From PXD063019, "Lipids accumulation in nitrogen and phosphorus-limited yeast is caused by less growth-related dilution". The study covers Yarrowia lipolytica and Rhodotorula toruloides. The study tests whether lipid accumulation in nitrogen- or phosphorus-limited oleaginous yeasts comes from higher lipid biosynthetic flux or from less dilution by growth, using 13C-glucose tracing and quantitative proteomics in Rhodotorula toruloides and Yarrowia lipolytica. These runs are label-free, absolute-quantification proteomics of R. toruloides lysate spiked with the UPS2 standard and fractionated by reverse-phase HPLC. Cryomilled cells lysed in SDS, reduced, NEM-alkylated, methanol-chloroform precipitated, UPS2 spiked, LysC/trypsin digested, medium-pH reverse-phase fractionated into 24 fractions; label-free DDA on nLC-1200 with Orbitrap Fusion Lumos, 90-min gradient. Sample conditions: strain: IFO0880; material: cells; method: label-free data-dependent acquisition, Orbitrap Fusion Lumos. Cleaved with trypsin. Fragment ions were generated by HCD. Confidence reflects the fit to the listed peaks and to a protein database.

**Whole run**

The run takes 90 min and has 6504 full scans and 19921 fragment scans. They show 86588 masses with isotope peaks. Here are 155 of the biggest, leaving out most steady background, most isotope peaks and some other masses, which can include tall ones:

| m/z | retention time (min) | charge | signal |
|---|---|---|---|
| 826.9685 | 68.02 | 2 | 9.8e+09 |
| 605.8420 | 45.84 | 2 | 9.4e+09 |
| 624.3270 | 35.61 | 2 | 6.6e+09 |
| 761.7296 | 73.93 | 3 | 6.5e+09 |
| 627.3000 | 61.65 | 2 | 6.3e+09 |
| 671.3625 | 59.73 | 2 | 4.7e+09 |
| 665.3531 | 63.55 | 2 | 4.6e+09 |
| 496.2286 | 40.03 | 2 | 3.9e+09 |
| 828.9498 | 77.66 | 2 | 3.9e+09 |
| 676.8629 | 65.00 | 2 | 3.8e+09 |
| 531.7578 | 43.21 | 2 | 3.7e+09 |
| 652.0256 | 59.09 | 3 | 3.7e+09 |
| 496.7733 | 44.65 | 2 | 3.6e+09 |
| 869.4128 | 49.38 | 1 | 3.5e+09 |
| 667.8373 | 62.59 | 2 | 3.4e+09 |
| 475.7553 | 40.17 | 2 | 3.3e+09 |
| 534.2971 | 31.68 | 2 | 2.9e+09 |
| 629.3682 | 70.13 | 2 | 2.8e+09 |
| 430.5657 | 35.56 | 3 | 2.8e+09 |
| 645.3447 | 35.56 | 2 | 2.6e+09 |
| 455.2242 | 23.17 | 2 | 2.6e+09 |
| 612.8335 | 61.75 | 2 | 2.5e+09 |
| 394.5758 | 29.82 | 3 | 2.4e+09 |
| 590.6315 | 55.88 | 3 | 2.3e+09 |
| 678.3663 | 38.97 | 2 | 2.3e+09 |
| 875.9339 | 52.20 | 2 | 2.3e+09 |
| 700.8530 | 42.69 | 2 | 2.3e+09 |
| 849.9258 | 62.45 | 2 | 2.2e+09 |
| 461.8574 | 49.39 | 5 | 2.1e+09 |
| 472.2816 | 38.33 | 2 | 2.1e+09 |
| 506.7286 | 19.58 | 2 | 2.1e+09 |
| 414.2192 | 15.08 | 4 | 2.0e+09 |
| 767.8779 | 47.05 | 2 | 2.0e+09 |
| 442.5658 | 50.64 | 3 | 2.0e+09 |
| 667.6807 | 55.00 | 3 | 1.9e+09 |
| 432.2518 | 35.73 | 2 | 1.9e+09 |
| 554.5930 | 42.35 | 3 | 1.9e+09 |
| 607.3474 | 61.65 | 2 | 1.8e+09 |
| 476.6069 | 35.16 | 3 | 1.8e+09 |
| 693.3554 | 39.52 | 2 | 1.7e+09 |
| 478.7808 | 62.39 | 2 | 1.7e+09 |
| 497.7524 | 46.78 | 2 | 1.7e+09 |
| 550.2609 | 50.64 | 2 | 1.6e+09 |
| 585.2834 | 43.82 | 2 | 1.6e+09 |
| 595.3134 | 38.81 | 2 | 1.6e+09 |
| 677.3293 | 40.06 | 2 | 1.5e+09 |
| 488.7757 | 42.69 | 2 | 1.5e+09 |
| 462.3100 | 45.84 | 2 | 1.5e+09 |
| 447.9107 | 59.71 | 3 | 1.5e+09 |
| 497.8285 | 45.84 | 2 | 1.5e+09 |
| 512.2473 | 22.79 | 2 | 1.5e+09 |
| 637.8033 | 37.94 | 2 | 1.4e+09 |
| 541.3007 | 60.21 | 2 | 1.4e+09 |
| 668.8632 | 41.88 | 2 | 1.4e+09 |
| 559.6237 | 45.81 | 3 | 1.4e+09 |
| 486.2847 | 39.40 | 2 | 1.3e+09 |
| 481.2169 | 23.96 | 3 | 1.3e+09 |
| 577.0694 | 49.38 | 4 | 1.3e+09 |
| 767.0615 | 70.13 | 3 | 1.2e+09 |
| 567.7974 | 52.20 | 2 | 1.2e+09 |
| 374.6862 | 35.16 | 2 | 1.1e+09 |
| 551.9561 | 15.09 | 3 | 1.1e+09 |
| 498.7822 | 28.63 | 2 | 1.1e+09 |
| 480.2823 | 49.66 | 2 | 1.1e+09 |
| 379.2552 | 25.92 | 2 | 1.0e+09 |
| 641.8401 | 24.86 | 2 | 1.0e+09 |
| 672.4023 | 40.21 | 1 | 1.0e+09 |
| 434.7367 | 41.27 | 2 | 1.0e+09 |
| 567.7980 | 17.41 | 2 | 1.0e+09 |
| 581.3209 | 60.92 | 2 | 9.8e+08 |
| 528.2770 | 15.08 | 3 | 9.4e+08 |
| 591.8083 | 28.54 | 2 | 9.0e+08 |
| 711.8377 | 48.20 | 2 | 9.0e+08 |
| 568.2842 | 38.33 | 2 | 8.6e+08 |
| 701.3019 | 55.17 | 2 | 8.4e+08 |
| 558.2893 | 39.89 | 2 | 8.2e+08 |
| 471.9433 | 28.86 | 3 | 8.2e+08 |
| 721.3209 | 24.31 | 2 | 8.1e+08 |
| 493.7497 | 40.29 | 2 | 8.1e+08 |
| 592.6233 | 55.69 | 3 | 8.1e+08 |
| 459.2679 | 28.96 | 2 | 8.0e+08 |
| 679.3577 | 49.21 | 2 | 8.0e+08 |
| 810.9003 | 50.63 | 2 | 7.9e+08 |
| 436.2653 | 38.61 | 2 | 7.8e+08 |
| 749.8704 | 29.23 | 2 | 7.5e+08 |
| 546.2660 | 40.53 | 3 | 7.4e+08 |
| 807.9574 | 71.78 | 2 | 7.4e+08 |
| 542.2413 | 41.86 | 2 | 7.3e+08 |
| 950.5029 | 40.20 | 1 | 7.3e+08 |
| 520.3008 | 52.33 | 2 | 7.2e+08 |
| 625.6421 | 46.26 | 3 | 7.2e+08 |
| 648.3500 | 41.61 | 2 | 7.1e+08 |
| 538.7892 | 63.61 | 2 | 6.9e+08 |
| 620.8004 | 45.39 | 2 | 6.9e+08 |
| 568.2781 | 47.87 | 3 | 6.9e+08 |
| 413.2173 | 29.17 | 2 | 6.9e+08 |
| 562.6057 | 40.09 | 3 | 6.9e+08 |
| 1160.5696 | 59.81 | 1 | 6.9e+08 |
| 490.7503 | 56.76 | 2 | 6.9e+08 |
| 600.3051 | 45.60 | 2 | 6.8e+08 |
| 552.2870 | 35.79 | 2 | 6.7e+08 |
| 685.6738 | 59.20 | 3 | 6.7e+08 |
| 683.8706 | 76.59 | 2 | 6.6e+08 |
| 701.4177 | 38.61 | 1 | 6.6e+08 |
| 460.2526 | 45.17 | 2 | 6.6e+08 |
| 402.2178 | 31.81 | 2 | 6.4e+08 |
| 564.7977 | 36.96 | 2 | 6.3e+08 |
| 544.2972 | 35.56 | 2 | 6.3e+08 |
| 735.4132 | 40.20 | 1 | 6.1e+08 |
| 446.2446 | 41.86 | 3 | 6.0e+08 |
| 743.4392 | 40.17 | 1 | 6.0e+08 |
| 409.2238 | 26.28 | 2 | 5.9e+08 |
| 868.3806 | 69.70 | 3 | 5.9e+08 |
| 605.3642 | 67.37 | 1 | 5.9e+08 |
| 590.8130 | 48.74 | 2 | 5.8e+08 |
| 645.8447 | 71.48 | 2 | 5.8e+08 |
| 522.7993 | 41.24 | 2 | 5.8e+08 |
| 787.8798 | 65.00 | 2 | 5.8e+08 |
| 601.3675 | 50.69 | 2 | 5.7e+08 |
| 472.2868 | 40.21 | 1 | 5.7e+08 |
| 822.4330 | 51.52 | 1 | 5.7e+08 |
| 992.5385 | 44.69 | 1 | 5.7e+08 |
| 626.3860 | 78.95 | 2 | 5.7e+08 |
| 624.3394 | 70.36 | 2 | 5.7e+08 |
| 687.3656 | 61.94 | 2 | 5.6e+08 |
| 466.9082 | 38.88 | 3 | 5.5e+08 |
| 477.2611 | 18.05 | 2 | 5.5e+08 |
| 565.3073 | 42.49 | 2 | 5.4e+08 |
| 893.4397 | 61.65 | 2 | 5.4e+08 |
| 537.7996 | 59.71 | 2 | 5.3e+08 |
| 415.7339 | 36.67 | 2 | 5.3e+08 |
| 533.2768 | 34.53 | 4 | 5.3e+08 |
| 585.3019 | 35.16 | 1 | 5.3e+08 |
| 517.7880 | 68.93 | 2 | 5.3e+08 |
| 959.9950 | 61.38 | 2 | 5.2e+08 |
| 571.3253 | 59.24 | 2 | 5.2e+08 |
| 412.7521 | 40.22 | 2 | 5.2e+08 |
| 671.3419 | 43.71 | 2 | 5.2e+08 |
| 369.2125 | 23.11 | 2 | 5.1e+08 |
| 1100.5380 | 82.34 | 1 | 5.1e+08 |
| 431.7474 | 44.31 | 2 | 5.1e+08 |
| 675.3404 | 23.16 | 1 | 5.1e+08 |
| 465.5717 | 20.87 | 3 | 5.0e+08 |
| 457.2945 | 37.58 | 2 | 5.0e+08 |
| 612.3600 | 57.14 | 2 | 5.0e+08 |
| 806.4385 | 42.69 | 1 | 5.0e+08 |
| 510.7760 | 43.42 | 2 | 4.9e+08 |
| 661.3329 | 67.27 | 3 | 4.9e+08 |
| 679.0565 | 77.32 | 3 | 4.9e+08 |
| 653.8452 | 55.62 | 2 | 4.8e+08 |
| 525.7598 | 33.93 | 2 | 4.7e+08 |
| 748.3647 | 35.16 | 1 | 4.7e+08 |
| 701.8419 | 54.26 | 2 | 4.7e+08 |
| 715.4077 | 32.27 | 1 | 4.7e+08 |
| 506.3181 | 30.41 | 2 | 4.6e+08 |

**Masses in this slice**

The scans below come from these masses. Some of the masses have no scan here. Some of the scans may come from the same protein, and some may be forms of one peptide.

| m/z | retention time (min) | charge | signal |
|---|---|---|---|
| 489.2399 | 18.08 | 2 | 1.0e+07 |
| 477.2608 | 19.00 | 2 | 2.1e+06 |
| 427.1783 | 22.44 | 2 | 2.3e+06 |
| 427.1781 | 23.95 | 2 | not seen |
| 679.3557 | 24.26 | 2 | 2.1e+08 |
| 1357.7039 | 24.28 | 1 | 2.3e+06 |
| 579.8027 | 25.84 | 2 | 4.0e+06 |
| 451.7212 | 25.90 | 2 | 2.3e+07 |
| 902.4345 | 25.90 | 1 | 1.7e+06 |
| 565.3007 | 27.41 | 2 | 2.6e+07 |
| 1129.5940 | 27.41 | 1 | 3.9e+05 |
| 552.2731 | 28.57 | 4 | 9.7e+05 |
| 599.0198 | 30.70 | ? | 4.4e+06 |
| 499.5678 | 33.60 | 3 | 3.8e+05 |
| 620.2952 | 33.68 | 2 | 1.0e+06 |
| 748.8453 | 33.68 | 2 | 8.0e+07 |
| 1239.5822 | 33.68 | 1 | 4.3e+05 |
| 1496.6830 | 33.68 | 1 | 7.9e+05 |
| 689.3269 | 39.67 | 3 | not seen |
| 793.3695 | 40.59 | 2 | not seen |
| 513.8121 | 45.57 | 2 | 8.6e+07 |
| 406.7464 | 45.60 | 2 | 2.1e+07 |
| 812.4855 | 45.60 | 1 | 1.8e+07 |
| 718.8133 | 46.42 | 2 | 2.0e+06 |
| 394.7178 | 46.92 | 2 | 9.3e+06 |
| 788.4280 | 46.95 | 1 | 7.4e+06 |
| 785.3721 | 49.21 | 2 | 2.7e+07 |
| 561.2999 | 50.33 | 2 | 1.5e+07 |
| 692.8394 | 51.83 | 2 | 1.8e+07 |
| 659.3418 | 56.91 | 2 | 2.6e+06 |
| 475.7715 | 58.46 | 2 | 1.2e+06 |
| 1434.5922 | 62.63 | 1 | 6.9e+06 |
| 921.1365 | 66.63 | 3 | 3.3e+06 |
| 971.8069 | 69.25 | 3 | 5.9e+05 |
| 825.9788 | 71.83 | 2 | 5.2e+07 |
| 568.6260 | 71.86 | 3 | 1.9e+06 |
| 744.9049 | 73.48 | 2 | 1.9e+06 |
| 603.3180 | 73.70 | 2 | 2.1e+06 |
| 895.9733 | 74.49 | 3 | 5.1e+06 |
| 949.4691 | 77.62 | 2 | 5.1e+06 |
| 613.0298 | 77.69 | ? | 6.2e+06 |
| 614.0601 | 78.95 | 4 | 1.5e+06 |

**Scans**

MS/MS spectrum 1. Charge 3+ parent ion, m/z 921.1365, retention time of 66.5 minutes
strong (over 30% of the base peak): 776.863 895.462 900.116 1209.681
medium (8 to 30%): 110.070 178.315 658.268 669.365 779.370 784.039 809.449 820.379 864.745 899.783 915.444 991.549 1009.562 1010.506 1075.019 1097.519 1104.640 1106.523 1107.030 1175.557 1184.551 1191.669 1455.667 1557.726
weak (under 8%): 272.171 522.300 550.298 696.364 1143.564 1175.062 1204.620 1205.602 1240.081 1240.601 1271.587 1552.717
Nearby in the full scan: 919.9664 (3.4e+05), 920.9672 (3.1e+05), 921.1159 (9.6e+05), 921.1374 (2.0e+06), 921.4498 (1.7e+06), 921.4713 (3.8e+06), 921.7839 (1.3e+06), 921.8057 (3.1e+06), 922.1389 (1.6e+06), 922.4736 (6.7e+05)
Potential peptides: {"LSSGHTLLLSLSPPSSSSDPEPQATPR": "99%"}
Source protein: RRM domain-containing protein (FGENESH: predicted gene_9.90, A0A0K3CIX2)
What each peak is: imm(H) = 110.070, y2 = 272.171, y6 = 669.365, b7 = 696.364, y15++ = 776.863, b8 = 809.449, y16++ = 820.379, y8 = 895.462, b10-H2O = 991.549, b10 = 1009.562, y10 = 1097.519, b11-H2O = 1104.640, y11 = 1184.551, b12-H2O = 1191.669, b12 = 1209.681, y12 = 1271.587, y14 = 1455.667, y15 = 1552.717

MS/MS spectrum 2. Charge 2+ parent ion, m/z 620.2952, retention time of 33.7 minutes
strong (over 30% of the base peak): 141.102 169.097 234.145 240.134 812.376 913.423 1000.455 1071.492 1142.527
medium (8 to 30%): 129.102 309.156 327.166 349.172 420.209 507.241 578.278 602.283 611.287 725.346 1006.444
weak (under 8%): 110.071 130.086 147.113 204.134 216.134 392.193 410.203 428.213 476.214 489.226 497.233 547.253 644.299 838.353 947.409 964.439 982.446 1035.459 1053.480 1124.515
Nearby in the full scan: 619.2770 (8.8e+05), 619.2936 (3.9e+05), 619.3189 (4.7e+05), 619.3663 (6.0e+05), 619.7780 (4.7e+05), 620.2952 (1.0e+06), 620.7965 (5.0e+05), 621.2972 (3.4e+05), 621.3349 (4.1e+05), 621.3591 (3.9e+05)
Potential peptides: {"PAASTSFASADSK": "99%"}
Source protein: Dolichyl-diphosphooligosaccharide--protein glycosyltransferase subunit STT3 (RHTO0S_16e02586g, A0A061BJS2)
What each peak is: y1-H2O = 129.102, y1-NH3 = 130.086, a2 = 141.102, y1 = 147.113, b2 = 169.097, y2-H2O = 216.134, y2 = 234.145, b3 = 240.134, b4-H2O = 309.156, b4 = 327.166, y3 = 349.172, b5-H2O = 410.203, y4 = 420.209, b5 = 428.213, y5-H2O = 489.226, b6-H2O = 497.233, y5 = 507.241, y6 = 578.278, precursor-H2O++ = 611.287, b7-H2O = 644.299, y7 = 725.346, y8 = 812.376, y9 = 913.423, y10-H2O = 982.446, y10 = 1000.455, b11 = 1006.444, y11-H2O = 1053.480, y11 = 1071.492, y12-H2O = 1124.515, y12 = 1142.527

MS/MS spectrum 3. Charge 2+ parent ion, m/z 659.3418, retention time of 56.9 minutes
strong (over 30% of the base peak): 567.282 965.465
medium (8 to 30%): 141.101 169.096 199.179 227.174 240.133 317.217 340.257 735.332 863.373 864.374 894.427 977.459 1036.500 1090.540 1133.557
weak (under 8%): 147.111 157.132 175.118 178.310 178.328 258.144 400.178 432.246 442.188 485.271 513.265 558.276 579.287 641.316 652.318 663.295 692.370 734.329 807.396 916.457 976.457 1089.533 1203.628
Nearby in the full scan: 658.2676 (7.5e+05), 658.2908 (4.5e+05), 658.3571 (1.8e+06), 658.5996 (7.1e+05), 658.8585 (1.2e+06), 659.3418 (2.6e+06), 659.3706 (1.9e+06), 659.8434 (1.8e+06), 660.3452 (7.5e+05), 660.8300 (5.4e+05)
Potential peptides: {"ALPAASDLQFER": "99%"}
Source protein: 3'-5' exonuclease domain-containing protein (FGENESH: predicted gene_2.234, A0A0K3C696)
What each peak is: PA-CO internal = 141.101, a2 = 157.132, PA internal = 169.096, y1 = 175.118, PAA internal = 240.133, PAASD internal = 442.188, y10-H2O++ = 558.276, y10++ = 567.282, y4 = 579.287, y5 = 692.370, y6 = 807.396, y7 = 894.427, y8 = 965.465, y9 = 1036.500, y10 = 1133.557

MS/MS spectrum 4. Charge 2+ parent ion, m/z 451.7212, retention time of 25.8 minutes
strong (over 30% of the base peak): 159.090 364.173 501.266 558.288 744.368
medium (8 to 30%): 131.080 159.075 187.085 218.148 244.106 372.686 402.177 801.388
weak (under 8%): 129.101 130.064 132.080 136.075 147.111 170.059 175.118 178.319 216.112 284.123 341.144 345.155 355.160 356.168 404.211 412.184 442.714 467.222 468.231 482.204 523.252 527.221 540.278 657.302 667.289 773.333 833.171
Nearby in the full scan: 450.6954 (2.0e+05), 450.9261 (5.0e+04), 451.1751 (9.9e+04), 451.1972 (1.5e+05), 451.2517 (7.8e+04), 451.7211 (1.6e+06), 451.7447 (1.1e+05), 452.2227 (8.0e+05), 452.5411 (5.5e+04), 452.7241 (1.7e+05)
Potential peptides: {"TGWGPGEAK": "99%"}
Source protein: 3'-5' exonuclease domain-containing protein (FGENESH: predicted gene_2.234, A0A0K3C696)
What each peak is: y1-H2O = 129.101, a2 = 131.080, y1 = 147.111, b2 = 159.075, imm(W) = 159.090, GW-CO internal = 216.112, y2 = 218.148, GW internal = 244.106, PGE internal = 284.123, GPGE internal = 341.144, b3 = 345.155, PGEA internal = 355.160, y7-NH3++ = 364.173, y7++ = 372.686, b4 = 402.177, y4 = 404.211, precursor-H2O++ = 442.714, y5 = 501.266, y6-H2O = 540.278, y6 = 558.288, b7-H2O = 667.289, y7 = 744.368, y8 = 801.388

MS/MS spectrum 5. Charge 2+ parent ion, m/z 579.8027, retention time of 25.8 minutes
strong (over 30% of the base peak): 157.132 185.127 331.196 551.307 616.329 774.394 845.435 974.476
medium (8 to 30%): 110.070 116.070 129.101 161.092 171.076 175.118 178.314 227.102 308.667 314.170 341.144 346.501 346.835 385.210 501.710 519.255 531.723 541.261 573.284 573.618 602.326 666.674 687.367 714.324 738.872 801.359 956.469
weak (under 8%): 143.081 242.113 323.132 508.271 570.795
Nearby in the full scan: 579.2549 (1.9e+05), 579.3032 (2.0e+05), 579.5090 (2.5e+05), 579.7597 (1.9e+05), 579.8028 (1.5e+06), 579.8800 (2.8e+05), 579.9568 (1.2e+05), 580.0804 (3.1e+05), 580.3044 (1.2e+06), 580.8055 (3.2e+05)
Potential peptides: {"AIEASAPSTPSK": "99%"}
Source protein: Dolichyl-diphosphooligosaccharide--protein glycosyltransferase subunit STT3 (RHTO0S_16e02586g, A0A061BJS2)
What each peak is: y1-H2O = 129.101, a2 = 157.132, b2 = 185.127, y6++ = 308.667, b3 = 314.170, y3 = 331.196, b4 = 385.210, precursor-H2O++ = 570.795, y6 = 616.329, y7 = 687.367, y8 = 774.394, y9 = 845.435, y10-H2O = 956.469, y10 = 974.476

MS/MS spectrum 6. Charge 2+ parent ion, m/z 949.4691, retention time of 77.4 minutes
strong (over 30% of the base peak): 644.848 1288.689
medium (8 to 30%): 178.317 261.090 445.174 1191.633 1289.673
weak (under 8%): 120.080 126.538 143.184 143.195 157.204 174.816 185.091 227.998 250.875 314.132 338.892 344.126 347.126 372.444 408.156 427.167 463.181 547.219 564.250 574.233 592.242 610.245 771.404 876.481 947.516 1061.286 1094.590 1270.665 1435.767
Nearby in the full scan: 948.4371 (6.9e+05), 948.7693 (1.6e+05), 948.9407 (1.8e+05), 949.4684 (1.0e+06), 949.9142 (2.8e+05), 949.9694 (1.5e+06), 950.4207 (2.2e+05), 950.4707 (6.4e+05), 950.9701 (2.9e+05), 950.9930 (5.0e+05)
Potential peptides: {"MQ[+0.9840]TTFPPFATSAVSGLNK": "90%"}
Source protein: Mitochondrial carrier domain-containing protein (AAT19DRAFT_8889, A0A2T0AIH6)
What each peak is: imm(F) = 120.080, b2 = 261.090, b3-H2O = 344.126, b4-H2O = 445.174, b4 = 463.181, b5-H2O = 592.242, b5 = 610.245, y13++ = 644.848, y9 = 876.481, y10 = 947.516, y11 = 1094.590, y12 = 1191.633, y13-H2O = 1270.665, y13 = 1288.689, y14 = 1435.767

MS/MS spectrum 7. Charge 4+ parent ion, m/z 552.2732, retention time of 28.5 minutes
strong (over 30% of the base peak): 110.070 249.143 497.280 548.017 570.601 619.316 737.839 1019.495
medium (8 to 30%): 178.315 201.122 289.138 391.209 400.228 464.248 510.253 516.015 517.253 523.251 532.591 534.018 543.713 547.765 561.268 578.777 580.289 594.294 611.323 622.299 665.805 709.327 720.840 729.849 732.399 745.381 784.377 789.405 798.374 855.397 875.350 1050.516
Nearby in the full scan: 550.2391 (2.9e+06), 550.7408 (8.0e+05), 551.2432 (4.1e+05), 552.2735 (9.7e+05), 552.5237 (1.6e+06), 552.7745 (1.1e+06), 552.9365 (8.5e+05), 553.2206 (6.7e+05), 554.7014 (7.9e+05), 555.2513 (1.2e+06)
Potential peptides: {"RAYLDLGSSSHPSSHNPPQR": "99%"}
Source protein: Snare protein syntaxin 18/UFE1 (FGENESH: predicted gene_9.282, A0A0K3CKT9)
What each peak is: imm(H) = 110.070, y4++ = 249.143, b3 = 391.209, y3 = 400.228, y4 = 497.280, y9++ = 510.253, b10-NH3++ = 517.253, b15+++ = 532.591, precursor-H2O++++ = 547.765, precursor-NH3++++ = 548.017, b16+++ = 570.601, y10++ = 578.777, b11++ = 594.294, y5 = 611.323, b5 = 619.316, y11++ = 622.299, y12++ = 665.805, y13++ = 709.327, b14-H2O++ = 720.840, b14++ = 729.849, b6 = 732.399, y14++ = 737.839, b15++ = 798.374, b16++ = 855.397, y9 = 1019.495, b10 = 1050.516

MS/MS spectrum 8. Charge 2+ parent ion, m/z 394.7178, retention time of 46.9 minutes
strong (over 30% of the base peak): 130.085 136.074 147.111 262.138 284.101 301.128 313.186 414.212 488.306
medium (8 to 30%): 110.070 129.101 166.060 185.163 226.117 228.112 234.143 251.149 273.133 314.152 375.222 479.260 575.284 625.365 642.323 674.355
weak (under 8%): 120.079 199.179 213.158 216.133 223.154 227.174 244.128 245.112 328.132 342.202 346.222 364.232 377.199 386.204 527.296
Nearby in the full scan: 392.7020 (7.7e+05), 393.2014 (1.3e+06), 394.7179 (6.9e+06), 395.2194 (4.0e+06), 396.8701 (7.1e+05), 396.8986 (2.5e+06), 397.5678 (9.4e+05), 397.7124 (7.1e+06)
Potential peptides: {"WGGLLDK": "85%", "none of these": "15%"}
Source protein: a variant or close relative of Uncharacterized protein (FGENESH: predicted gene_6.268, A0A0K3CG40)
What each peak is: y1-H2O = 129.101, y1-NH3 = 130.085, y1 = 147.111, LL-CO internal = 199.179, LL internal = 227.174, y2-H2O = 244.128, y2-NH3 = 245.112, y2 = 262.138, a3 = 273.133, b3 = 301.128, LLD internal = 342.202, y3 = 375.222, precursor-NH3++ = 386.204, b4 = 414.212, y4 = 488.306, b5 = 527.296, b6 = 642.323

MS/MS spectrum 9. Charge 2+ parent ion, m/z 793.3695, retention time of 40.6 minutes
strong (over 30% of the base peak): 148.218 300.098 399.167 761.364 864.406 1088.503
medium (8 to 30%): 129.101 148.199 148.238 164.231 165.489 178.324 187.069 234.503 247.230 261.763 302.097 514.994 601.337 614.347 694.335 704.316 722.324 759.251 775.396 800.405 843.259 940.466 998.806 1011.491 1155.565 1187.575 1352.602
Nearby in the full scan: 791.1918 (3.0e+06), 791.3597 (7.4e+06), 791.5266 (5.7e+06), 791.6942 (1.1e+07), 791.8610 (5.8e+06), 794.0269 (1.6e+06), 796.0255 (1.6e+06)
Potential peptides: {"C[+125.0477]AVVSHPADTM[+15.9949]VSK": "85%", "none of these": "15%"}
Source protein: Mitochondrial carrier domain-containing protein (AAT19DRAFT_8889, A0A2T0AIH6)
What each peak is: y1-H2O = 129.101, b2 = 300.098, b3 = 399.167, b6-H2O = 704.316, b6 = 722.324, precursor-CH4SO++ = 761.364, y8-CH4SO = 800.405, y8 = 864.406, y10 = 1088.503, y11 = 1187.575, b12 = 1352.602

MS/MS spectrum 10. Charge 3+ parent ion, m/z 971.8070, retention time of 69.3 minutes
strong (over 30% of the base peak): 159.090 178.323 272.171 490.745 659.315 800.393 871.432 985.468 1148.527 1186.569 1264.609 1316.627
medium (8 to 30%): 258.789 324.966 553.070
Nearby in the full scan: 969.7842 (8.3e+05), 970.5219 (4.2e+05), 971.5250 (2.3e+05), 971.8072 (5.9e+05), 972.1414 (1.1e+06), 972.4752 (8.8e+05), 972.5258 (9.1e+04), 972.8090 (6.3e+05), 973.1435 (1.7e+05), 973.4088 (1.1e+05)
Potential peptides: {"WSITDLTVHTPSTASPAYNAQQGSQPR": "60%", "none of these": "40%"}
Source protein: BY PROTMAP: gi|472582335|gb|EMS20027.1| glycerol:H+ symporter Gup1 [Rhodosporidium toruloides NP11] gi|647400240|emb|CDR45526.1| RHTO0S11e01530g1_1 [Rhodosporidium toruloides] (FGENESH: predicted gene_3.54, A0A0K3CAR7), if the peptide is right
What each peak is: imm(W) = 159.090, y2 = 272.171, y7 = 800.393, y8 = 871.432, y9 = 985.468, y10 = 1148.527, y12 = 1316.627

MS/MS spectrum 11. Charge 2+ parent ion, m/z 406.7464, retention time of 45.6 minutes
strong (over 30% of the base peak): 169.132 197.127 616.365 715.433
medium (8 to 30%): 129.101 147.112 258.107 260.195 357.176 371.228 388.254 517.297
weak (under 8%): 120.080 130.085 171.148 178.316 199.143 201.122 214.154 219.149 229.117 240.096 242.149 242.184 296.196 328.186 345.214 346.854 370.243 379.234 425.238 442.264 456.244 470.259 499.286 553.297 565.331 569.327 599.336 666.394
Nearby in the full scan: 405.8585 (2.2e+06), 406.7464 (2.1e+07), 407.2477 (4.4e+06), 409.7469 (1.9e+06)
Potential peptides: {"PVVEQIK": "99%"}
Source protein: RRM domain-containing protein (FGENESH: predicted gene_9.90, A0A0K3CIX2)
What each peak is: y1-H2O = 129.101, y1-NH3 = 130.085, y1 = 147.112, a2 = 169.132, VV-CO internal = 171.148, b2 = 197.127, VV internal = 199.143, VE-CO internal = 201.122, QI-CO internal = 214.154, VE internal = 229.117, EQ-H2O internal = 240.096, QI internal = 242.149, y2-H2O = 242.184, EQ internal = 258.107, y2 = 260.195, b3 = 296.196, VVE internal = 328.186, VEQ internal = 357.176, y3-H2O = 370.243, y3-NH3 = 371.228, y3 = 388.254, b4 = 425.238, VVEQ internal = 456.244, VEQI internal = 470.259, y4-H2O = 499.286, y4 = 517.297, b5 = 553.297, y5-NH3 = 599.336, y5 = 616.365, y6 = 715.433

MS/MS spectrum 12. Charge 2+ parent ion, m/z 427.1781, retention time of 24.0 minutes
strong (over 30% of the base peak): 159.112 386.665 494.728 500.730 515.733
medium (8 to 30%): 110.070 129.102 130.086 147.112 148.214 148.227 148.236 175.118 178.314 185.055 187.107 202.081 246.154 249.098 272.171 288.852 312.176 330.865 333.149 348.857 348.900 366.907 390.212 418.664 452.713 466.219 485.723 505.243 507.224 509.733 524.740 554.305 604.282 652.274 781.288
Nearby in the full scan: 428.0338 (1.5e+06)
Potential peptides: {"SNM[+15.9949]DGWK": "98%"}
Source protein: Mitochondrial carrier domain-containing protein (AAT19DRAFT_8889, A0A2T0AIH6)
What each peak is: y1-H2O = 129.102, y1-NH3 = 130.086, y1 = 147.112, b2-NH3 = 185.055, b2 = 202.081, y3 = 390.212, precursor-NH3++ = 418.664, y4 = 505.243, y5 = 652.274

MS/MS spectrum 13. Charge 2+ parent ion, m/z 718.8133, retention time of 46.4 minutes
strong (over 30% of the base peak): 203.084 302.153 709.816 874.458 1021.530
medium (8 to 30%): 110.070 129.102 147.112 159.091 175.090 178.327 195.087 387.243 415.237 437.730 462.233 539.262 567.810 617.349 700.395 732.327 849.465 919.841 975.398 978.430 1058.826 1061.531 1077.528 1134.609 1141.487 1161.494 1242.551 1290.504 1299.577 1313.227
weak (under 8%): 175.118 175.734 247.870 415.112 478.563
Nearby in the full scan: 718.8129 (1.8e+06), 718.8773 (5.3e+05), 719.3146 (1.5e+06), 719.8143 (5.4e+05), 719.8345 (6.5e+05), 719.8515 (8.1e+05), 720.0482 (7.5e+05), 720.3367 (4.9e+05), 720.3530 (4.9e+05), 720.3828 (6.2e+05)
Potential peptides: {"HGTYSWGADWEK": "99%"}
Source protein: Methylthioribulose-1-phosphate dehydratase (MDE1, A0A061AKI3)
What each peak is: imm(H) = 110.070, y1-H2O = 129.102, y1 = 147.112, imm(W) = 159.091, b2 = 195.087, y3 = 462.233, precursor-H2O++ = 709.816, b9 = 975.398, y8 = 978.430, y9 = 1141.487, b10 = 1161.494, y10 = 1242.551, b11 = 1290.504, y11 = 1299.577

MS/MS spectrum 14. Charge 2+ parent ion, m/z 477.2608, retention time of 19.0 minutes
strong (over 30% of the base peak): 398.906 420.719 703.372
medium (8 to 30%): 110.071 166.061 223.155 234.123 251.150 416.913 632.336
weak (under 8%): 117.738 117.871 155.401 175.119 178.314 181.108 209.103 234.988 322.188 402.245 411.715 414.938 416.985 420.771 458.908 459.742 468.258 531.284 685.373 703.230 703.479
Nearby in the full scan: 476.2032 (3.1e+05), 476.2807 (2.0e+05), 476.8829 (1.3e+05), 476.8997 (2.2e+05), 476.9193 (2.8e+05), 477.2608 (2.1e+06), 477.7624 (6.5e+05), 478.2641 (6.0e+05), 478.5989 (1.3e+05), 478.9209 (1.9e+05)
Potential peptides: {"IHATEGGIR": "99%"}
Source protein: Mitochondrial carrier domain-containing protein (AAT19DRAFT_8889, A0A2T0AIH6)
What each peak is: imm(H) = 110.071, y1 = 175.119, HA-CO internal = 181.108, HA internal = 209.103, a2 = 223.155, b2 = 251.150, b3 = 322.188, y4 = 402.245, y8-H2O++ = 411.715, y8++ = 420.719, precursor-H2O++ = 468.258, y5 = 531.284, y6 = 632.336, y7 = 703.372

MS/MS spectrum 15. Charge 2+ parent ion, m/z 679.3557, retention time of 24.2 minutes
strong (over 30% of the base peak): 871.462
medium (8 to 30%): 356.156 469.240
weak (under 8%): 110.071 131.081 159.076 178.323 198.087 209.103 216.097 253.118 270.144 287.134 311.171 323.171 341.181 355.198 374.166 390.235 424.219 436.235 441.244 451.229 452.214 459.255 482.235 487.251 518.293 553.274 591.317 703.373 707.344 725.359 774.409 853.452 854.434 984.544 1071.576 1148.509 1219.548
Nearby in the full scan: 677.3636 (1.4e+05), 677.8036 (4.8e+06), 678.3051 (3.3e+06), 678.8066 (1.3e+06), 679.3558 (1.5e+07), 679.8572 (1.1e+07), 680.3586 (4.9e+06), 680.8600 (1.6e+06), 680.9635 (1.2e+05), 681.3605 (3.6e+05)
Potential peptides: {"SAQSIPANAQATAK": "99%"}
Source protein: RRM domain-containing protein (FGENESH: predicted gene_9.90, A0A0K3CIX2)
What each peak is: a2 = 131.081, b2 = 159.076, QS-H2O internal = 198.087, QS internal = 216.097, b3 = 287.134, b4-H2O = 356.156, b4 = 374.166, y4 = 390.235, y9++ = 436.235, a5 = 459.255, b5-H2O = 469.240, PANAQ internal = 482.235, b5 = 487.251, y5 = 518.293, PANAQA internal = 553.274, y12-H2O++ = 591.317, y7 = 703.373, y8 = 774.409, y9-H2O = 853.452, y9-NH3 = 854.434, y9 = 871.462, y10 = 984.544, y11 = 1071.576

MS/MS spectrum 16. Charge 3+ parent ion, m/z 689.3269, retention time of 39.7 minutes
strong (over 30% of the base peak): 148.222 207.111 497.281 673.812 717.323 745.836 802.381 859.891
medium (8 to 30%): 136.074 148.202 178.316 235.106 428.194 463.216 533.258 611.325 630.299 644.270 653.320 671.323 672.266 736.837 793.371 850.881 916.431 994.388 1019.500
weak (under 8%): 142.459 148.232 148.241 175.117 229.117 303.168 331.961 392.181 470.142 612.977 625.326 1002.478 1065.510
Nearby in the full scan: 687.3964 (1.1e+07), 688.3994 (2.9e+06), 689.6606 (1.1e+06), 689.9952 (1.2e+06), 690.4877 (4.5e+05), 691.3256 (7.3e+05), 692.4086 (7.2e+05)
Relative to scan 7, this peptide measures about 140.10 Da lighter. Recurring here: that scan's y4, y5 and y9.
Potential peptides: {"AYLDLGSSSH[+15.9949]PSSHNPPQR": "70%", "none of these": "30%"}
Source protein: Snare protein syntaxin 18/UFE1 (FGENESH: predicted gene_9.282, A0A0K3CKT9), if the peptide is right
What each peak is: imm(Y) = 136.074, y1 = 175.117, a2 = 207.111, LD internal = 229.117, b2 = 235.106, YLD internal = 392.181, b4 = 463.216, y4 = 497.281, y5 = 611.325, y11++ = 630.299, y12++ = 673.812, y13++ = 717.323, y14-H2O++ = 736.837, y14++ = 745.836, y15-H2O++ = 793.371, y15++ = 802.381, y16-H2O++ = 850.881, y16++ = 859.891, y17++ = 916.431, y9-NH3 = 1002.478, y9 = 1019.500

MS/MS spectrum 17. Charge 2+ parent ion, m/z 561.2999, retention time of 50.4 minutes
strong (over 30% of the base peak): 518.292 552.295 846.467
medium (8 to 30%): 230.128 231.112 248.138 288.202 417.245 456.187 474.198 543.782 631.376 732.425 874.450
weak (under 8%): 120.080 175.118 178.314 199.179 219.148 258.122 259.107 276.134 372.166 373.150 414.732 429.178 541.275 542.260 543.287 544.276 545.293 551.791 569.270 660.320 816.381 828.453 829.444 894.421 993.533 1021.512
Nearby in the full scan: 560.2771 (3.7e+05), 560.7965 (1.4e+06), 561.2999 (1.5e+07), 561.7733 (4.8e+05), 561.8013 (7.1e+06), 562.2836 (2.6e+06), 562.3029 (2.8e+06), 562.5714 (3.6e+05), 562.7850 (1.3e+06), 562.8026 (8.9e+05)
Potential peptides: {"QFNTITELR": "99%"}
Source protein: Protein CASP (AAT19DRAFT_13170, A0A2T0ADS4)
What each peak is: imm(F) = 120.080, y1 = 175.118, a2 = 248.138, b2-H2O = 258.122, b2-NH3 = 259.107, b2 = 276.134, y2 = 288.202, b3-H2O = 372.166, b3-NH3 = 373.150, y7-H2O++ = 414.732, y3 = 417.245, b4-NH3 = 474.198, y4 = 518.292, precursor-H2O++ = 552.295, y5 = 631.376, y6 = 732.425, b7-H2O = 816.381, y7-H2O = 828.453, y7-NH3 = 829.444, y7 = 846.467, y8 = 993.533

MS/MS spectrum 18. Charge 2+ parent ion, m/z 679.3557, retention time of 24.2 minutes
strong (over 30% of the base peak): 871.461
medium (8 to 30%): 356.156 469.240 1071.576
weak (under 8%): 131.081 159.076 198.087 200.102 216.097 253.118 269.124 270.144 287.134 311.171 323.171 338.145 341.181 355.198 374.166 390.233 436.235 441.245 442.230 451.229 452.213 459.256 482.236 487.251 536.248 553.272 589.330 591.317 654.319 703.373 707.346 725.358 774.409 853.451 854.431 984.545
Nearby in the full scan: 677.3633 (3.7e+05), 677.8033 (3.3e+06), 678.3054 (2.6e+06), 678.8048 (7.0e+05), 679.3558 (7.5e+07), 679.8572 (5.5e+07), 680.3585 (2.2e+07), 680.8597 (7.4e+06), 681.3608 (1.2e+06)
Same precursor as scan 15 and at about the same time. Shared peaks include scan 15's b5, y4, y7, y8, y9, y9++, y10 and y11.
Potential peptides: {"SAQSIPANAQATAK": "99%"}
Source protein: RRM domain-containing protein (FGENESH: predicted gene_9.90, A0A0K3CIX2)
What each peak is: a2 = 131.081, b2 = 159.076, QS-H2O internal = 198.087, AQ internal = 200.102, QS internal = 216.097, b3-H2O = 269.124, b3 = 287.134, b4-H2O = 356.156, b4 = 374.166, y4 = 390.233, y9++ = 436.235, a5 = 459.256, b5-H2O = 469.240, PANAQ internal = 482.236, b5 = 487.251, PANAQA internal = 553.272, y6 = 589.330, y12-H2O++ = 591.317, y7 = 703.373, y8 = 774.409, y9-H2O = 853.451, y9-NH3 = 854.431, y9 = 871.461, y10 = 984.545, y11 = 1071.576

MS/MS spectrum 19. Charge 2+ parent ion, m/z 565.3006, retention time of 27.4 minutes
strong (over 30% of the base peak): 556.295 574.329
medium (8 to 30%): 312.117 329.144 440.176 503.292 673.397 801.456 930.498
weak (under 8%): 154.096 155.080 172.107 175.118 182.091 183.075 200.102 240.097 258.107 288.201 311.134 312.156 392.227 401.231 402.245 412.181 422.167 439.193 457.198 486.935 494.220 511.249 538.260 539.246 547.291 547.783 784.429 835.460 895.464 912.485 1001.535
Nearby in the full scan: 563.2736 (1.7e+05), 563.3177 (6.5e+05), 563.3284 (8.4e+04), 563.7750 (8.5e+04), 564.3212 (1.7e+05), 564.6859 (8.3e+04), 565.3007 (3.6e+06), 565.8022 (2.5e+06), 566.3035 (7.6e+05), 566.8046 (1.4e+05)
Potential peptides: {"QAEQVATNLR": "99%"}
Source protein: Snare protein syntaxin 18/UFE1 (FGENESH: predicted gene_9.282, A0A0K3CKT9)
What each peak is: a2 = 172.107, y1 = 175.118, b2-H2O = 182.091, b2-NH3 = 183.075, b2 = 200.102, EQ-H2O internal = 240.097, EQ internal = 258.107, y2 = 288.201, b3-H2O = 311.134, b3-NH3 = 312.117, b3 = 329.144, y7-H2O++ = 392.227, y7++ = 401.231, y3 = 402.245, b4-H2O = 439.193, b4-NH3 = 440.176, b4 = 457.198, y4 = 503.292, b5-H2O = 538.260, b5-NH3 = 539.246, precursor-H2O++ = 556.295, y5 = 574.329, y6 = 673.397, y7-NH3 = 784.429, y7 = 801.456, y8-H2O = 912.485, y8 = 930.498, y9 = 1001.535

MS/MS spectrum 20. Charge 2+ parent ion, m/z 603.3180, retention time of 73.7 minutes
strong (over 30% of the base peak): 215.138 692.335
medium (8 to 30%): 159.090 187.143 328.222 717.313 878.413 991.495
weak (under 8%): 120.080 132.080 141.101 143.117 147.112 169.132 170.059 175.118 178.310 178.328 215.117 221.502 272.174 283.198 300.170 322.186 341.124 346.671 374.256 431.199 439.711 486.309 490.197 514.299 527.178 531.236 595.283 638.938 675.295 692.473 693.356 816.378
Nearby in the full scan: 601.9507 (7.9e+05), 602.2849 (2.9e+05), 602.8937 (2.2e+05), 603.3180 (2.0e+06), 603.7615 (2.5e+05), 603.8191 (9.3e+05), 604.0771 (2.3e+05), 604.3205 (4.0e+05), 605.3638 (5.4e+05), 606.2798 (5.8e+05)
Potential peptides: {"TLLWPGSEFR": "99%"}
Source protein: Methylthioribulose-1-phosphate dehydratase (MDE1, A0A061AKI3)
What each peak is: imm(F) = 120.080, imm(W) = 159.090, y1 = 175.118, a2 = 187.143, b2 = 215.138, LW-CO internal = 272.174, LW internal = 300.170, y2 = 322.186, b3 = 328.222, y6++ = 346.671, y7-NH3++ = 431.199, y7++ = 439.711, a4 = 486.309, b4 = 514.299, y5 = 595.283, y6 = 692.335, y7 = 878.413, y8 = 991.495

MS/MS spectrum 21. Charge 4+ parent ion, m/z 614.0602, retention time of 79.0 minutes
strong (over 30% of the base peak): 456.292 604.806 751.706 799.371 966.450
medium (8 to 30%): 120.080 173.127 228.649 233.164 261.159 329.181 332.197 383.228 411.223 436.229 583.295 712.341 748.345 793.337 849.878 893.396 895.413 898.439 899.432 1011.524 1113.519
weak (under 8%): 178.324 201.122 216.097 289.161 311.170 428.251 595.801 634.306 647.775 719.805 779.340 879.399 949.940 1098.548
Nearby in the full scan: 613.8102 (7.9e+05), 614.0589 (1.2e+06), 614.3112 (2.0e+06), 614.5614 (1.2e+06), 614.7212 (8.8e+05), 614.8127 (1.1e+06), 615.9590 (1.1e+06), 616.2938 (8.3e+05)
Potential peptides: {"SLPPFDHETGHFESGFLVPLAR": "60%", "none of these": "40%"}
Source protein: 3'-5' exonuclease domain-containing protein (FGENESH: predicted gene_2.234, A0A0K3C696), if the peptide is right
What each peak is: imm(F) = 120.080, a2 = 173.127, b2 = 201.122, y4++ = 228.649, y4 = 456.292, y20+++ = 751.706, b16++ = 893.396, b17++ = 949.940

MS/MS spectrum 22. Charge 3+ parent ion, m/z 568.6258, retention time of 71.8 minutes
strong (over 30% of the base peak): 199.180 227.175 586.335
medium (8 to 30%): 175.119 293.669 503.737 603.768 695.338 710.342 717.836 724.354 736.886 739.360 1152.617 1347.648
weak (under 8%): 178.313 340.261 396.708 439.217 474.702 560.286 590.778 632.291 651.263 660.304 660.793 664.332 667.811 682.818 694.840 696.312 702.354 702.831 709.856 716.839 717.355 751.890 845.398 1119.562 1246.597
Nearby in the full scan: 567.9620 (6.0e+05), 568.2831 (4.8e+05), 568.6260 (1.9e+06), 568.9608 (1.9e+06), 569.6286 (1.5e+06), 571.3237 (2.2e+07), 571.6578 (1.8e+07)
Potential peptides: {"IILANAVQELPQSVR, carrying an iron(III) ion in place of three protons (+52.911 Da) at an undetermined site": "30%", "none of these": "70%"}
Source protein: RHTO0S09e04742g1_1 (RHTO0S_09e04742g, A0A061B4R0), if the peptide is right
What each peak is: y1 = 175.119, a2 = 199.180, b2 = 227.175, y5++ = 293.669, b3 = 340.261, y5 = 586.335, y12++ = 682.818, y13++ = 739.360

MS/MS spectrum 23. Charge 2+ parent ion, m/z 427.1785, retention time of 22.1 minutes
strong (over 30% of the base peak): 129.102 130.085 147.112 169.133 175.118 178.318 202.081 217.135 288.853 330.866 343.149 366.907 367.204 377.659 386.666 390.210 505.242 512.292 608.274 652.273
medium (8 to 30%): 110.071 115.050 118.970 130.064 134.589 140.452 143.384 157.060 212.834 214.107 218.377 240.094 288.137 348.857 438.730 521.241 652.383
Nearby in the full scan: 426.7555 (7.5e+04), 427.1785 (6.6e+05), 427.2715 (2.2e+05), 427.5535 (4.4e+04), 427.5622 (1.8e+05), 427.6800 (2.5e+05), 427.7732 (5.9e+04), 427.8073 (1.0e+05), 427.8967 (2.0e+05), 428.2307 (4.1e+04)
The same precursor as scan 12, but 2 min earlier. Shared peaks include that scan's b2, y1, y3, y4 and y5.
Potential peptides: {"SNM[+15.9949]DGWK": "98%"}
Source protein: Mitochondrial carrier domain-containing protein (AAT19DRAFT_8889, A0A2T0AIH6)
What each peak is: y1-H2O = 129.102, y1-NH3 = 130.085, y1 = 147.112, b2 = 202.081, y3 = 390.210, y4 = 505.242, y5 = 652.273

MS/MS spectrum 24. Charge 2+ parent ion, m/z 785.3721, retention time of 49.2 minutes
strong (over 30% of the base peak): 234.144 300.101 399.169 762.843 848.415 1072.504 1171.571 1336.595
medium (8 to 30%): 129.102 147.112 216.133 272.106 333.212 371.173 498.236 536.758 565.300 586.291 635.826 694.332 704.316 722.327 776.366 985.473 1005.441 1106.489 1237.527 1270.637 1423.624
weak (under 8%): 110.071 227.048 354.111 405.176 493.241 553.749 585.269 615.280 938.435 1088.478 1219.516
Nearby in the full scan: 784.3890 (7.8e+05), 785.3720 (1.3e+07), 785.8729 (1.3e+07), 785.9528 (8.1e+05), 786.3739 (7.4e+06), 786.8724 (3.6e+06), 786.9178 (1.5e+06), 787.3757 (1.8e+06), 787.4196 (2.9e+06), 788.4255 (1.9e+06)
Compared with scan 9, this peptide measures about 15.99 Da lighter. Shared peaks include scan 9's b2, b3 and b6. Moved by the same mass: scan 9's b12 to 1336.595, y8 to 848.415, y10 to 1072.504, y11 to 1171.571.
Potential peptides: {"C[+125.0477]AVVSHPADTMVSK": "99%"}
Source protein: Mitochondrial carrier domain-containing protein (AAT19DRAFT_8889, A0A2T0AIH6)
What each peak is: imm(H) = 110.071, y1-H2O = 129.102, y1 = 147.112, y2-H2O = 216.133, y2 = 234.144, a2 = 272.106, b2 = 300.101, y3 = 333.212, a3 = 371.173, b3 = 399.169, y9++ = 493.241, b4 = 498.236, y10++ = 536.758, b10++ = 553.749, y5 = 565.300, b5 = 585.269, y11++ = 586.291, PADTMV internal = 615.280, y12++ = 635.826, a6 = 694.332, b6-H2O = 704.316, b6 = 722.327, precursor-H2O++ = 776.366, y8 = 848.415, y9 = 985.473, b9 = 1005.441, y10 = 1072.504, b10-H2O = 1088.478, b10 = 1106.489, y11 = 1171.571, b11-H2O = 1219.516, b11 = 1237.527, y12 = 1270.637, b12 = 1336.595, b13 = 1423.624

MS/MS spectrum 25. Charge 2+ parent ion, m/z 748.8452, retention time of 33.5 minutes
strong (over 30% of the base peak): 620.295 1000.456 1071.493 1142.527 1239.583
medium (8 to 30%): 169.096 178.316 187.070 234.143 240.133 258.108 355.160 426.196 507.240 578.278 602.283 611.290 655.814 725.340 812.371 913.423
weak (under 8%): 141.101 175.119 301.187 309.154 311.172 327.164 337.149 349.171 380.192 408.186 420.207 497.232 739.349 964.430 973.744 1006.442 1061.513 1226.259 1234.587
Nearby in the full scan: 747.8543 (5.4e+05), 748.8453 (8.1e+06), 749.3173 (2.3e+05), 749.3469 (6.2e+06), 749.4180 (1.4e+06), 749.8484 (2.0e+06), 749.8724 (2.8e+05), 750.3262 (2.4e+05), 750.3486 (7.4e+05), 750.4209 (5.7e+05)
Against scan 2, the neutral mass is about 257.10 Da heavier. The two peak together, so the shorter may have broken off the longer in the ion source. Recurring here: scan 2's y5, y6, y7, y8, y9, y10, y11 and y12. Shifted by that mass: that scan's b2 to 426.196 (b5 here), b3 to 497.232 (b6 here).
Potential peptides: {"ADAPAASTSFASADSK": "99%"}
Source protein: Dolichyl-diphosphooligosaccharide--protein glycosyltransferase subunit STT3 (RHTO0S_16e02586g, A0A061BJS2)
What each peak is: AP-CO internal = 141.101, AP internal = 169.096, b2 = 187.070, y2 = 234.143, APA internal = 240.133, b3 = 258.108, APAA internal = 311.172, a4 = 327.164, b4-H2O = 337.149, y3 = 349.171, b4 = 355.160, b5-H2O = 408.186, y4 = 420.207, b5 = 426.196, b6 = 497.232, y5 = 507.240, y6 = 578.278, y13-H2O++ = 611.290, y13++ = 620.295, y14++ = 655.814, y7 = 725.340, y8 = 812.371, y9 = 913.423, y10 = 1000.456, y11 = 1071.493, y12 = 1142.527, y13 = 1239.583

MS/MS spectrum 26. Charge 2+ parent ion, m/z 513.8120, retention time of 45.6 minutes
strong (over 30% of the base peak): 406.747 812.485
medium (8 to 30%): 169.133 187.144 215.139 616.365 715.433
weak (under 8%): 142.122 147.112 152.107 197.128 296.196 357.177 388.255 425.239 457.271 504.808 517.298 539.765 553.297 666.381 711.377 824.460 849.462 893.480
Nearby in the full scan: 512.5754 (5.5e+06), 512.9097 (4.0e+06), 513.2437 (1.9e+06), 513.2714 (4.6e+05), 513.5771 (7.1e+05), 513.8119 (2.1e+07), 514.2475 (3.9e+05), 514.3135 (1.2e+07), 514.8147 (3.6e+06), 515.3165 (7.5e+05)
Relative to scan 11, this peptide measures about 214.13 Da heavier. The peaks in common include scan 11's y1, y3, y4, y5 and y6.
Potential peptides: {"LTPVVEQIK": "99%"}
Source protein: RRM domain-containing protein (FGENESH: predicted gene_9.90, A0A0K3CIX2)
What each peak is: y1 = 147.112, a2 = 187.144, b2-H2O = 197.128, b2 = 215.139, PVV internal = 296.196, VEQ internal = 357.177, y3 = 388.255, y7++ = 406.747, PVVE internal = 425.239, y8++ = 457.271, precursor-H2O++ = 504.808, y4 = 517.298, PVVEQ internal = 553.297, y5 = 616.365, PVVEQI internal = 666.381, y6 = 715.433, y7 = 812.485

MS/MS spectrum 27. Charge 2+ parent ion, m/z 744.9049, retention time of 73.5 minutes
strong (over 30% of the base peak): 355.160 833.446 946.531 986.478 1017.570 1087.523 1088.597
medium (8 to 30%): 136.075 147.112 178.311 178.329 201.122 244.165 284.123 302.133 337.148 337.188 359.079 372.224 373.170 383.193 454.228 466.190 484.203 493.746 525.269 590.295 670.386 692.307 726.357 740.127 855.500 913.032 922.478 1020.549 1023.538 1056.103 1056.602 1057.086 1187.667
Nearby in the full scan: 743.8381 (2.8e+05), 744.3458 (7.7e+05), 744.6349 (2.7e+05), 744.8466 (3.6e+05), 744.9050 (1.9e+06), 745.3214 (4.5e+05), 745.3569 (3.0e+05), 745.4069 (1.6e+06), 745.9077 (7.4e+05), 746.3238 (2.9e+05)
Potential peptides: {"EATVAAIYNALGAPK": "99%"}
Source protein: Mitochondrial carrier domain-containing protein (AAT19DRAFT_8889, A0A2T0AIH6)
What each peak is: imm(Y) = 136.075, y1 = 147.112, TV internal = 201.122, y2 = 244.165, b3-H2O = 284.123, b3 = 302.133, y4 = 372.224, b4-H2O = 383.193, b5-H2O = 454.228, b6-H2O = 525.269, y7 = 670.386, y8 = 833.446, y9 = 946.531, b10-H2O = 986.478, y10 = 1017.570, y11 = 1088.597, y12 = 1187.667

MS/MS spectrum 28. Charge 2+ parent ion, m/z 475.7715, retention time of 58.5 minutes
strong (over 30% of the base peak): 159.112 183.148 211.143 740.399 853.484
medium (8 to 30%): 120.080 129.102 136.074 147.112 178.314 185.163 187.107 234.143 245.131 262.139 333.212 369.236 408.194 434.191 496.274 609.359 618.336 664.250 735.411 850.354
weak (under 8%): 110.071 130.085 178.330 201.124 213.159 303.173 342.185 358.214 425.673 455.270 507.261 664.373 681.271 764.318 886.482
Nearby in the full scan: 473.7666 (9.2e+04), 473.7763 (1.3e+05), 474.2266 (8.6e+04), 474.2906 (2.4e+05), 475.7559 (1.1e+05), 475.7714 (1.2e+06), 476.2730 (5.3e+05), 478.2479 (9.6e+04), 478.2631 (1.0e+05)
Potential peptides: unassigned

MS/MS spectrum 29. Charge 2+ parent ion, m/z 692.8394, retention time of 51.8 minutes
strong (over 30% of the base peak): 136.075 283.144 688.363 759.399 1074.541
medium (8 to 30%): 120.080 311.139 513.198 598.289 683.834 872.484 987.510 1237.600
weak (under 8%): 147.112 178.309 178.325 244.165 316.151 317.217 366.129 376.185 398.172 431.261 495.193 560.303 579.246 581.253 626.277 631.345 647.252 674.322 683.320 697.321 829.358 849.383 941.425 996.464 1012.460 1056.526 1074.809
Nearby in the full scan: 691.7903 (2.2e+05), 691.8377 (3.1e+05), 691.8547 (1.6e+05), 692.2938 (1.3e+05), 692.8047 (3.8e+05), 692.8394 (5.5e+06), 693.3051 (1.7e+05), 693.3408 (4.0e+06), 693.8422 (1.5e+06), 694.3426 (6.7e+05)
Potential peptides: {"FYSDLAGAENAVK": "99%"}
Source protein: Mitochondrial carrier domain-containing protein (AAT19DRAFT_8889, A0A2T0AIH6)
What each peak is: imm(F) = 120.080, imm(Y) = 136.075, y1 = 147.112, a2 = 283.144, b2 = 311.139, SDL internal = 316.151, y3 = 317.217, YSD internal = 366.129, b3 = 398.172, y4 = 431.261, b4 = 513.198, y5 = 560.303, a5 = 598.289, b5 = 626.277, y6 = 631.345, precursor-H2O++ = 683.834, y7 = 688.363, b6 = 697.321, y8 = 759.399, y9 = 872.484, y10 = 987.510, y11-H2O = 1056.526, y11 = 1074.541, y12 = 1237.600

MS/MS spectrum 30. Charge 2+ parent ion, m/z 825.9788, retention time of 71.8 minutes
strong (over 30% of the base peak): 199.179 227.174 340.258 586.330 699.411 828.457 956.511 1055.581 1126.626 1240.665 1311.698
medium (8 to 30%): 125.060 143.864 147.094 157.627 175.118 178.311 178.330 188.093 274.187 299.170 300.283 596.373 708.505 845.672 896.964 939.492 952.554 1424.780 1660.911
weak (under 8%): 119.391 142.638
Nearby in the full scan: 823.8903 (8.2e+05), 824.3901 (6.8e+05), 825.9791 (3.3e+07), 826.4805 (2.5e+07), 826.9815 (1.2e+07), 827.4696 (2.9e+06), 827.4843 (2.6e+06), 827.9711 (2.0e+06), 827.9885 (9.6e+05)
Potential peptides: {"IILANAVQELPQSVR": "99%"}
Source protein: RHTO0S09e04742g1_1 (RHTO0S_09e04742g, A0A061B4R0)
What each peak is: y1 = 175.118, a2 = 199.179, b2 = 227.174, y2 = 274.187, LAN internal = 299.170, b3 = 340.258, y5 = 586.330, b6 = 596.373, y6 = 699.411, y7 = 828.457, y8-NH3 = 939.492, b9 = 952.554, y8 = 956.511, y9 = 1055.581, y10 = 1126.626, y11 = 1240.665, y12 = 1311.698, y13 = 1424.780

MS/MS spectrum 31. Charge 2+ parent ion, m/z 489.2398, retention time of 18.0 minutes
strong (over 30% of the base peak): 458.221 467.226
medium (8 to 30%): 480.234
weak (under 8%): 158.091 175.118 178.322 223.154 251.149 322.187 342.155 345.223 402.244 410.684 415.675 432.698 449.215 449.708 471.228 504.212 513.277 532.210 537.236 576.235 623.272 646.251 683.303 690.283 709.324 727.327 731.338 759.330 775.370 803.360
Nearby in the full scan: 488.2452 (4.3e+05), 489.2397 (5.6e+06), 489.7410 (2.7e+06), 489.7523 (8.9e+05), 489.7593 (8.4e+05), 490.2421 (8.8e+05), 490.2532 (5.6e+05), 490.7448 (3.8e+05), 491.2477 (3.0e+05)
Compared with scan 14, the neutral mass is about 23.96 Da heavier. The peaks in common include that scan's b2, b3, y1 and y4. Moved by the same mass, divided by the ion's charge: scan 14's y7 to 727.327, y8++ to 432.698.
Potential peptides: {"IHATEGGIR and an aluminium ion in place of three protons (+23.958 Da), position not fixed by the fragments": "90%"}
Source protein: Mitochondrial carrier domain-containing protein (AAT19DRAFT_8889, A0A2T0AIH6)
What each peak is: y1-NH3 = 158.091, y1 = 175.118, a2 = 223.154, b2 = 251.149, b3 = 322.187, y3 = 345.223, y4 = 402.244, y8++ = 432.698, precursor-H2O++ = 480.234, y5-H2O = 537.236, b5 = 576.235, b7 = 690.283, y7-H2O = 709.324, y7 = 727.327, a8 = 775.370, b8 = 803.360

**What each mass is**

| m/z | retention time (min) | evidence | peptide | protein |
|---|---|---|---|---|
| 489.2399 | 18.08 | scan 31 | IHATEGGIR plus an aluminium ion in place of three protons (+23.958 Da), site not determined | Mitochondrial carrier domain-containing protein (A0A2T0AIH6) |
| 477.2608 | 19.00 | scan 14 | IHATEGGIR | Mitochondrial carrier domain-containing protein (A0A2T0AIH6) |
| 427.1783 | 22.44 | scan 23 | SNM[+15.9949]DGWK | Mitochondrial carrier domain-containing protein (A0A2T0AIH6) |
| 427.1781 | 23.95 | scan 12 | SNM[+15.9949]DGWK | Mitochondrial carrier domain-containing protein (A0A2T0AIH6) |
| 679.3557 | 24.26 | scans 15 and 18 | SAQSIPANAQATAK | RRM domain-containing protein (A0A0K3CIX2) |
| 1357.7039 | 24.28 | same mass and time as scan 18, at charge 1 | SAQSIPANAQATAK | RRM domain-containing protein (A0A0K3CIX2) |
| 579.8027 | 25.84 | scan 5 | AIEASAPSTPSK | Dolichyl-diphosphooligosaccharide--protein glycosyltransferase subunit STT3 (A0A061BJS2) |
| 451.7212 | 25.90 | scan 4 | TGWGPGEAK | 3'-5' exonuclease domain-containing protein (A0A0K3C696) |
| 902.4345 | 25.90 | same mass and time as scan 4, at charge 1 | TGWGPGEAK | 3'-5' exonuclease domain-containing protein (A0A0K3C696) |
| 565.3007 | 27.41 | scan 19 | QAEQVATNLR | Snare protein syntaxin 18/UFE1 (A0A0K3CKT9) |
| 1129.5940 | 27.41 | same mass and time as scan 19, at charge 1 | QAEQVATNLR | Snare protein syntaxin 18/UFE1 (A0A0K3CKT9) |
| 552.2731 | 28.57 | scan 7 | RAYLDLGSSSHPSSHNPPQR | Snare protein syntaxin 18/UFE1 (A0A0K3CKT9) |
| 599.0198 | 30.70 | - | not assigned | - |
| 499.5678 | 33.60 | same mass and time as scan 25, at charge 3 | ADAPAASTSFASADSK | Dolichyl-diphosphooligosaccharide--protein glycosyltransferase subunit STT3 (A0A061BJS2) |
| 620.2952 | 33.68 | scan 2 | PAASTSFASADSK | Dolichyl-diphosphooligosaccharide--protein glycosyltransferase subunit STT3 (A0A061BJS2) |
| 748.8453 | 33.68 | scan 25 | ADAPAASTSFASADSK | Dolichyl-diphosphooligosaccharide--protein glycosyltransferase subunit STT3 (A0A061BJS2) |
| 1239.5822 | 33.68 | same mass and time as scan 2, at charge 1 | PAASTSFASADSK | Dolichyl-diphosphooligosaccharide--protein glycosyltransferase subunit STT3 (A0A061BJS2) |
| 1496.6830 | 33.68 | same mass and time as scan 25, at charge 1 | ADAPAASTSFASADSK | Dolichyl-diphosphooligosaccharide--protein glycosyltransferase subunit STT3 (A0A061BJS2) |
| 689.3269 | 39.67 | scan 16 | AYLDLGSSSH[+15.9949]PSSHNPPQR (uncertain) | Snare protein syntaxin 18/UFE1 (A0A0K3CKT9), if the peptide is right |
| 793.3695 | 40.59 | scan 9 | C[+125.0477]AVVSHPADTM[+15.9949]VSK | Mitochondrial carrier domain-containing protein (A0A2T0AIH6) |
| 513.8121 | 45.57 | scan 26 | LTPVVEQIK | RRM domain-containing protein (A0A0K3CIX2) |
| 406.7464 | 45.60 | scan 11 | PVVEQIK | RRM domain-containing protein (A0A0K3CIX2) |
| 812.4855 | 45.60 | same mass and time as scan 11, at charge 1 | PVVEQIK | RRM domain-containing protein (A0A0K3CIX2) |
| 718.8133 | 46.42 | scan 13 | HGTYSWGADWEK | MDE1 |
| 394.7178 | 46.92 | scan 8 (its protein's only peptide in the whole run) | WGGLLDK | a variant or close relative of Uncharacterized protein (A0A0K3CG40) (rests on one peptide) |
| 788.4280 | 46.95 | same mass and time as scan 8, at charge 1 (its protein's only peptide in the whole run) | WGGLLDK | a variant or close relative of Uncharacterized protein (A0A0K3CG40) (rests on one peptide) |
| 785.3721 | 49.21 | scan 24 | C[+125.0477]AVVSHPADTMVSK | Mitochondrial carrier domain-containing protein (A0A2T0AIH6) |
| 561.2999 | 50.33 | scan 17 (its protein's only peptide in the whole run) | QFNTITELR | Protein CASP (A0A2T0ADS4) (rests on one peptide) |
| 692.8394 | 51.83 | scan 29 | FYSDLAGAENAVK | Mitochondrial carrier domain-containing protein (A0A2T0AIH6) |
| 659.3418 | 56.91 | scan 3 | ALPAASDLQFER | 3'-5' exonuclease domain-containing protein (A0A0K3C696) |
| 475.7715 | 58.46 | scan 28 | not assigned | - |
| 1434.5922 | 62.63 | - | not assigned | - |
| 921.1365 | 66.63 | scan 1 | LSSGHTLLLSLSPPSSSSDPEPQATPR | RRM domain-containing protein (A0A0K3CIX2) |
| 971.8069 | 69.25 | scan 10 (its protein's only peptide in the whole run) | WSITDLTVHTPSTASPAYNAQQGSQPR (uncertain) | BY PROTMAP: gi|472582335|gb|EMS20027.1| glycerol:H+ symporter Gup1 [Rhodosporidium toruloides NP11] gi|647400240|emb|CDR45526.1| RHTO0S11e01530g1_1 [Rhodosporidium toruloides] (A0A0K3CAR7), if the peptide is right (rests on one peptide) |
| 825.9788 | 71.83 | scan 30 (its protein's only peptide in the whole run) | IILANAVQELPQSVR | RHTO0S09e04742g1_1 (A0A061B4R0) (rests on one peptide) |
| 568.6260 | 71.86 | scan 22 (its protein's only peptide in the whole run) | IILANAVQELPQSVR and an iron(III) ion in place of three protons (+52.911 Da), position not fixed by the fragments (only a guess) | RHTO0S09e04742g1_1 (A0A061B4R0), if the peptide is right (rests on one peptide) |
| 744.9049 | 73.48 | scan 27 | EATVAAIYNALGAPK | Mitochondrial carrier domain-containing protein (A0A2T0AIH6) |
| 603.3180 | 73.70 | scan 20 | TLLWPGSEFR | MDE1 |
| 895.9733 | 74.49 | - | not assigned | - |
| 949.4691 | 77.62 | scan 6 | MQ[+0.9840]TTFPPFATSAVSGLNK | Mitochondrial carrier domain-containing protein (A0A2T0AIH6) |
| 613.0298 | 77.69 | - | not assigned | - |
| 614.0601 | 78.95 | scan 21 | SLPPFDHETGHFESGFLVPLAR (uncertain) | 3'-5' exonuclease domain-containing protein (A0A0K3C696), if the peptide is right |

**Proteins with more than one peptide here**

- Scans 1, 11, 15, 18 and 26: 4 peptides of RRM domain-containing protein (FGENESH: predicted gene_9.90, A0A0K3CIX2). These scans cover residues 84-110, 724-737 and 776-784 of its 804 residues.
- Scans 2, 5 and 25: 3 peptides of Dolichyl-diphosphooligosaccharide--protein glycosyltransferase subunit STT3 (RHTO0S_16e02586g, A0A061BJS2). These scans cover residues 472-483 and 494-509 of its 795 residues.
- Scans 3 and 4: 2 peptides of 3'-5' exonuclease domain-containing protein (FGENESH: predicted gene_2.234, A0A0K3C696). These scans cover residues 25-36 and 518-526 of its 966 residues. Scan 21 may belong here too.
- Scans 6, 9, 12, 14, 23, 24, 27, 29 and 31: 6 peptides of Mitochondrial carrier domain-containing protein (AAT19DRAFT_8889, A0A2T0AIH6). These scans cover residues 125-131, 133-141, 171-183, 214-231, 264-278 and 301-314 of its 384 residues.
- Scans 7 and 19: 2 peptides of Snare protein syntaxin 18/UFE1 (FGENESH: predicted gene_9.282, A0A0K3CKT9). These scans cover residues 48-57 and 68-87 of its 393 residues. Scan 16 may belong here too.
- Scans 13 and 20: 2 peptides of Methylthioribulose-1-phosphate dehydratase (MDE1, A0A061AKI3). These scans cover residues 128-137 and 198-209 of its 243 residues.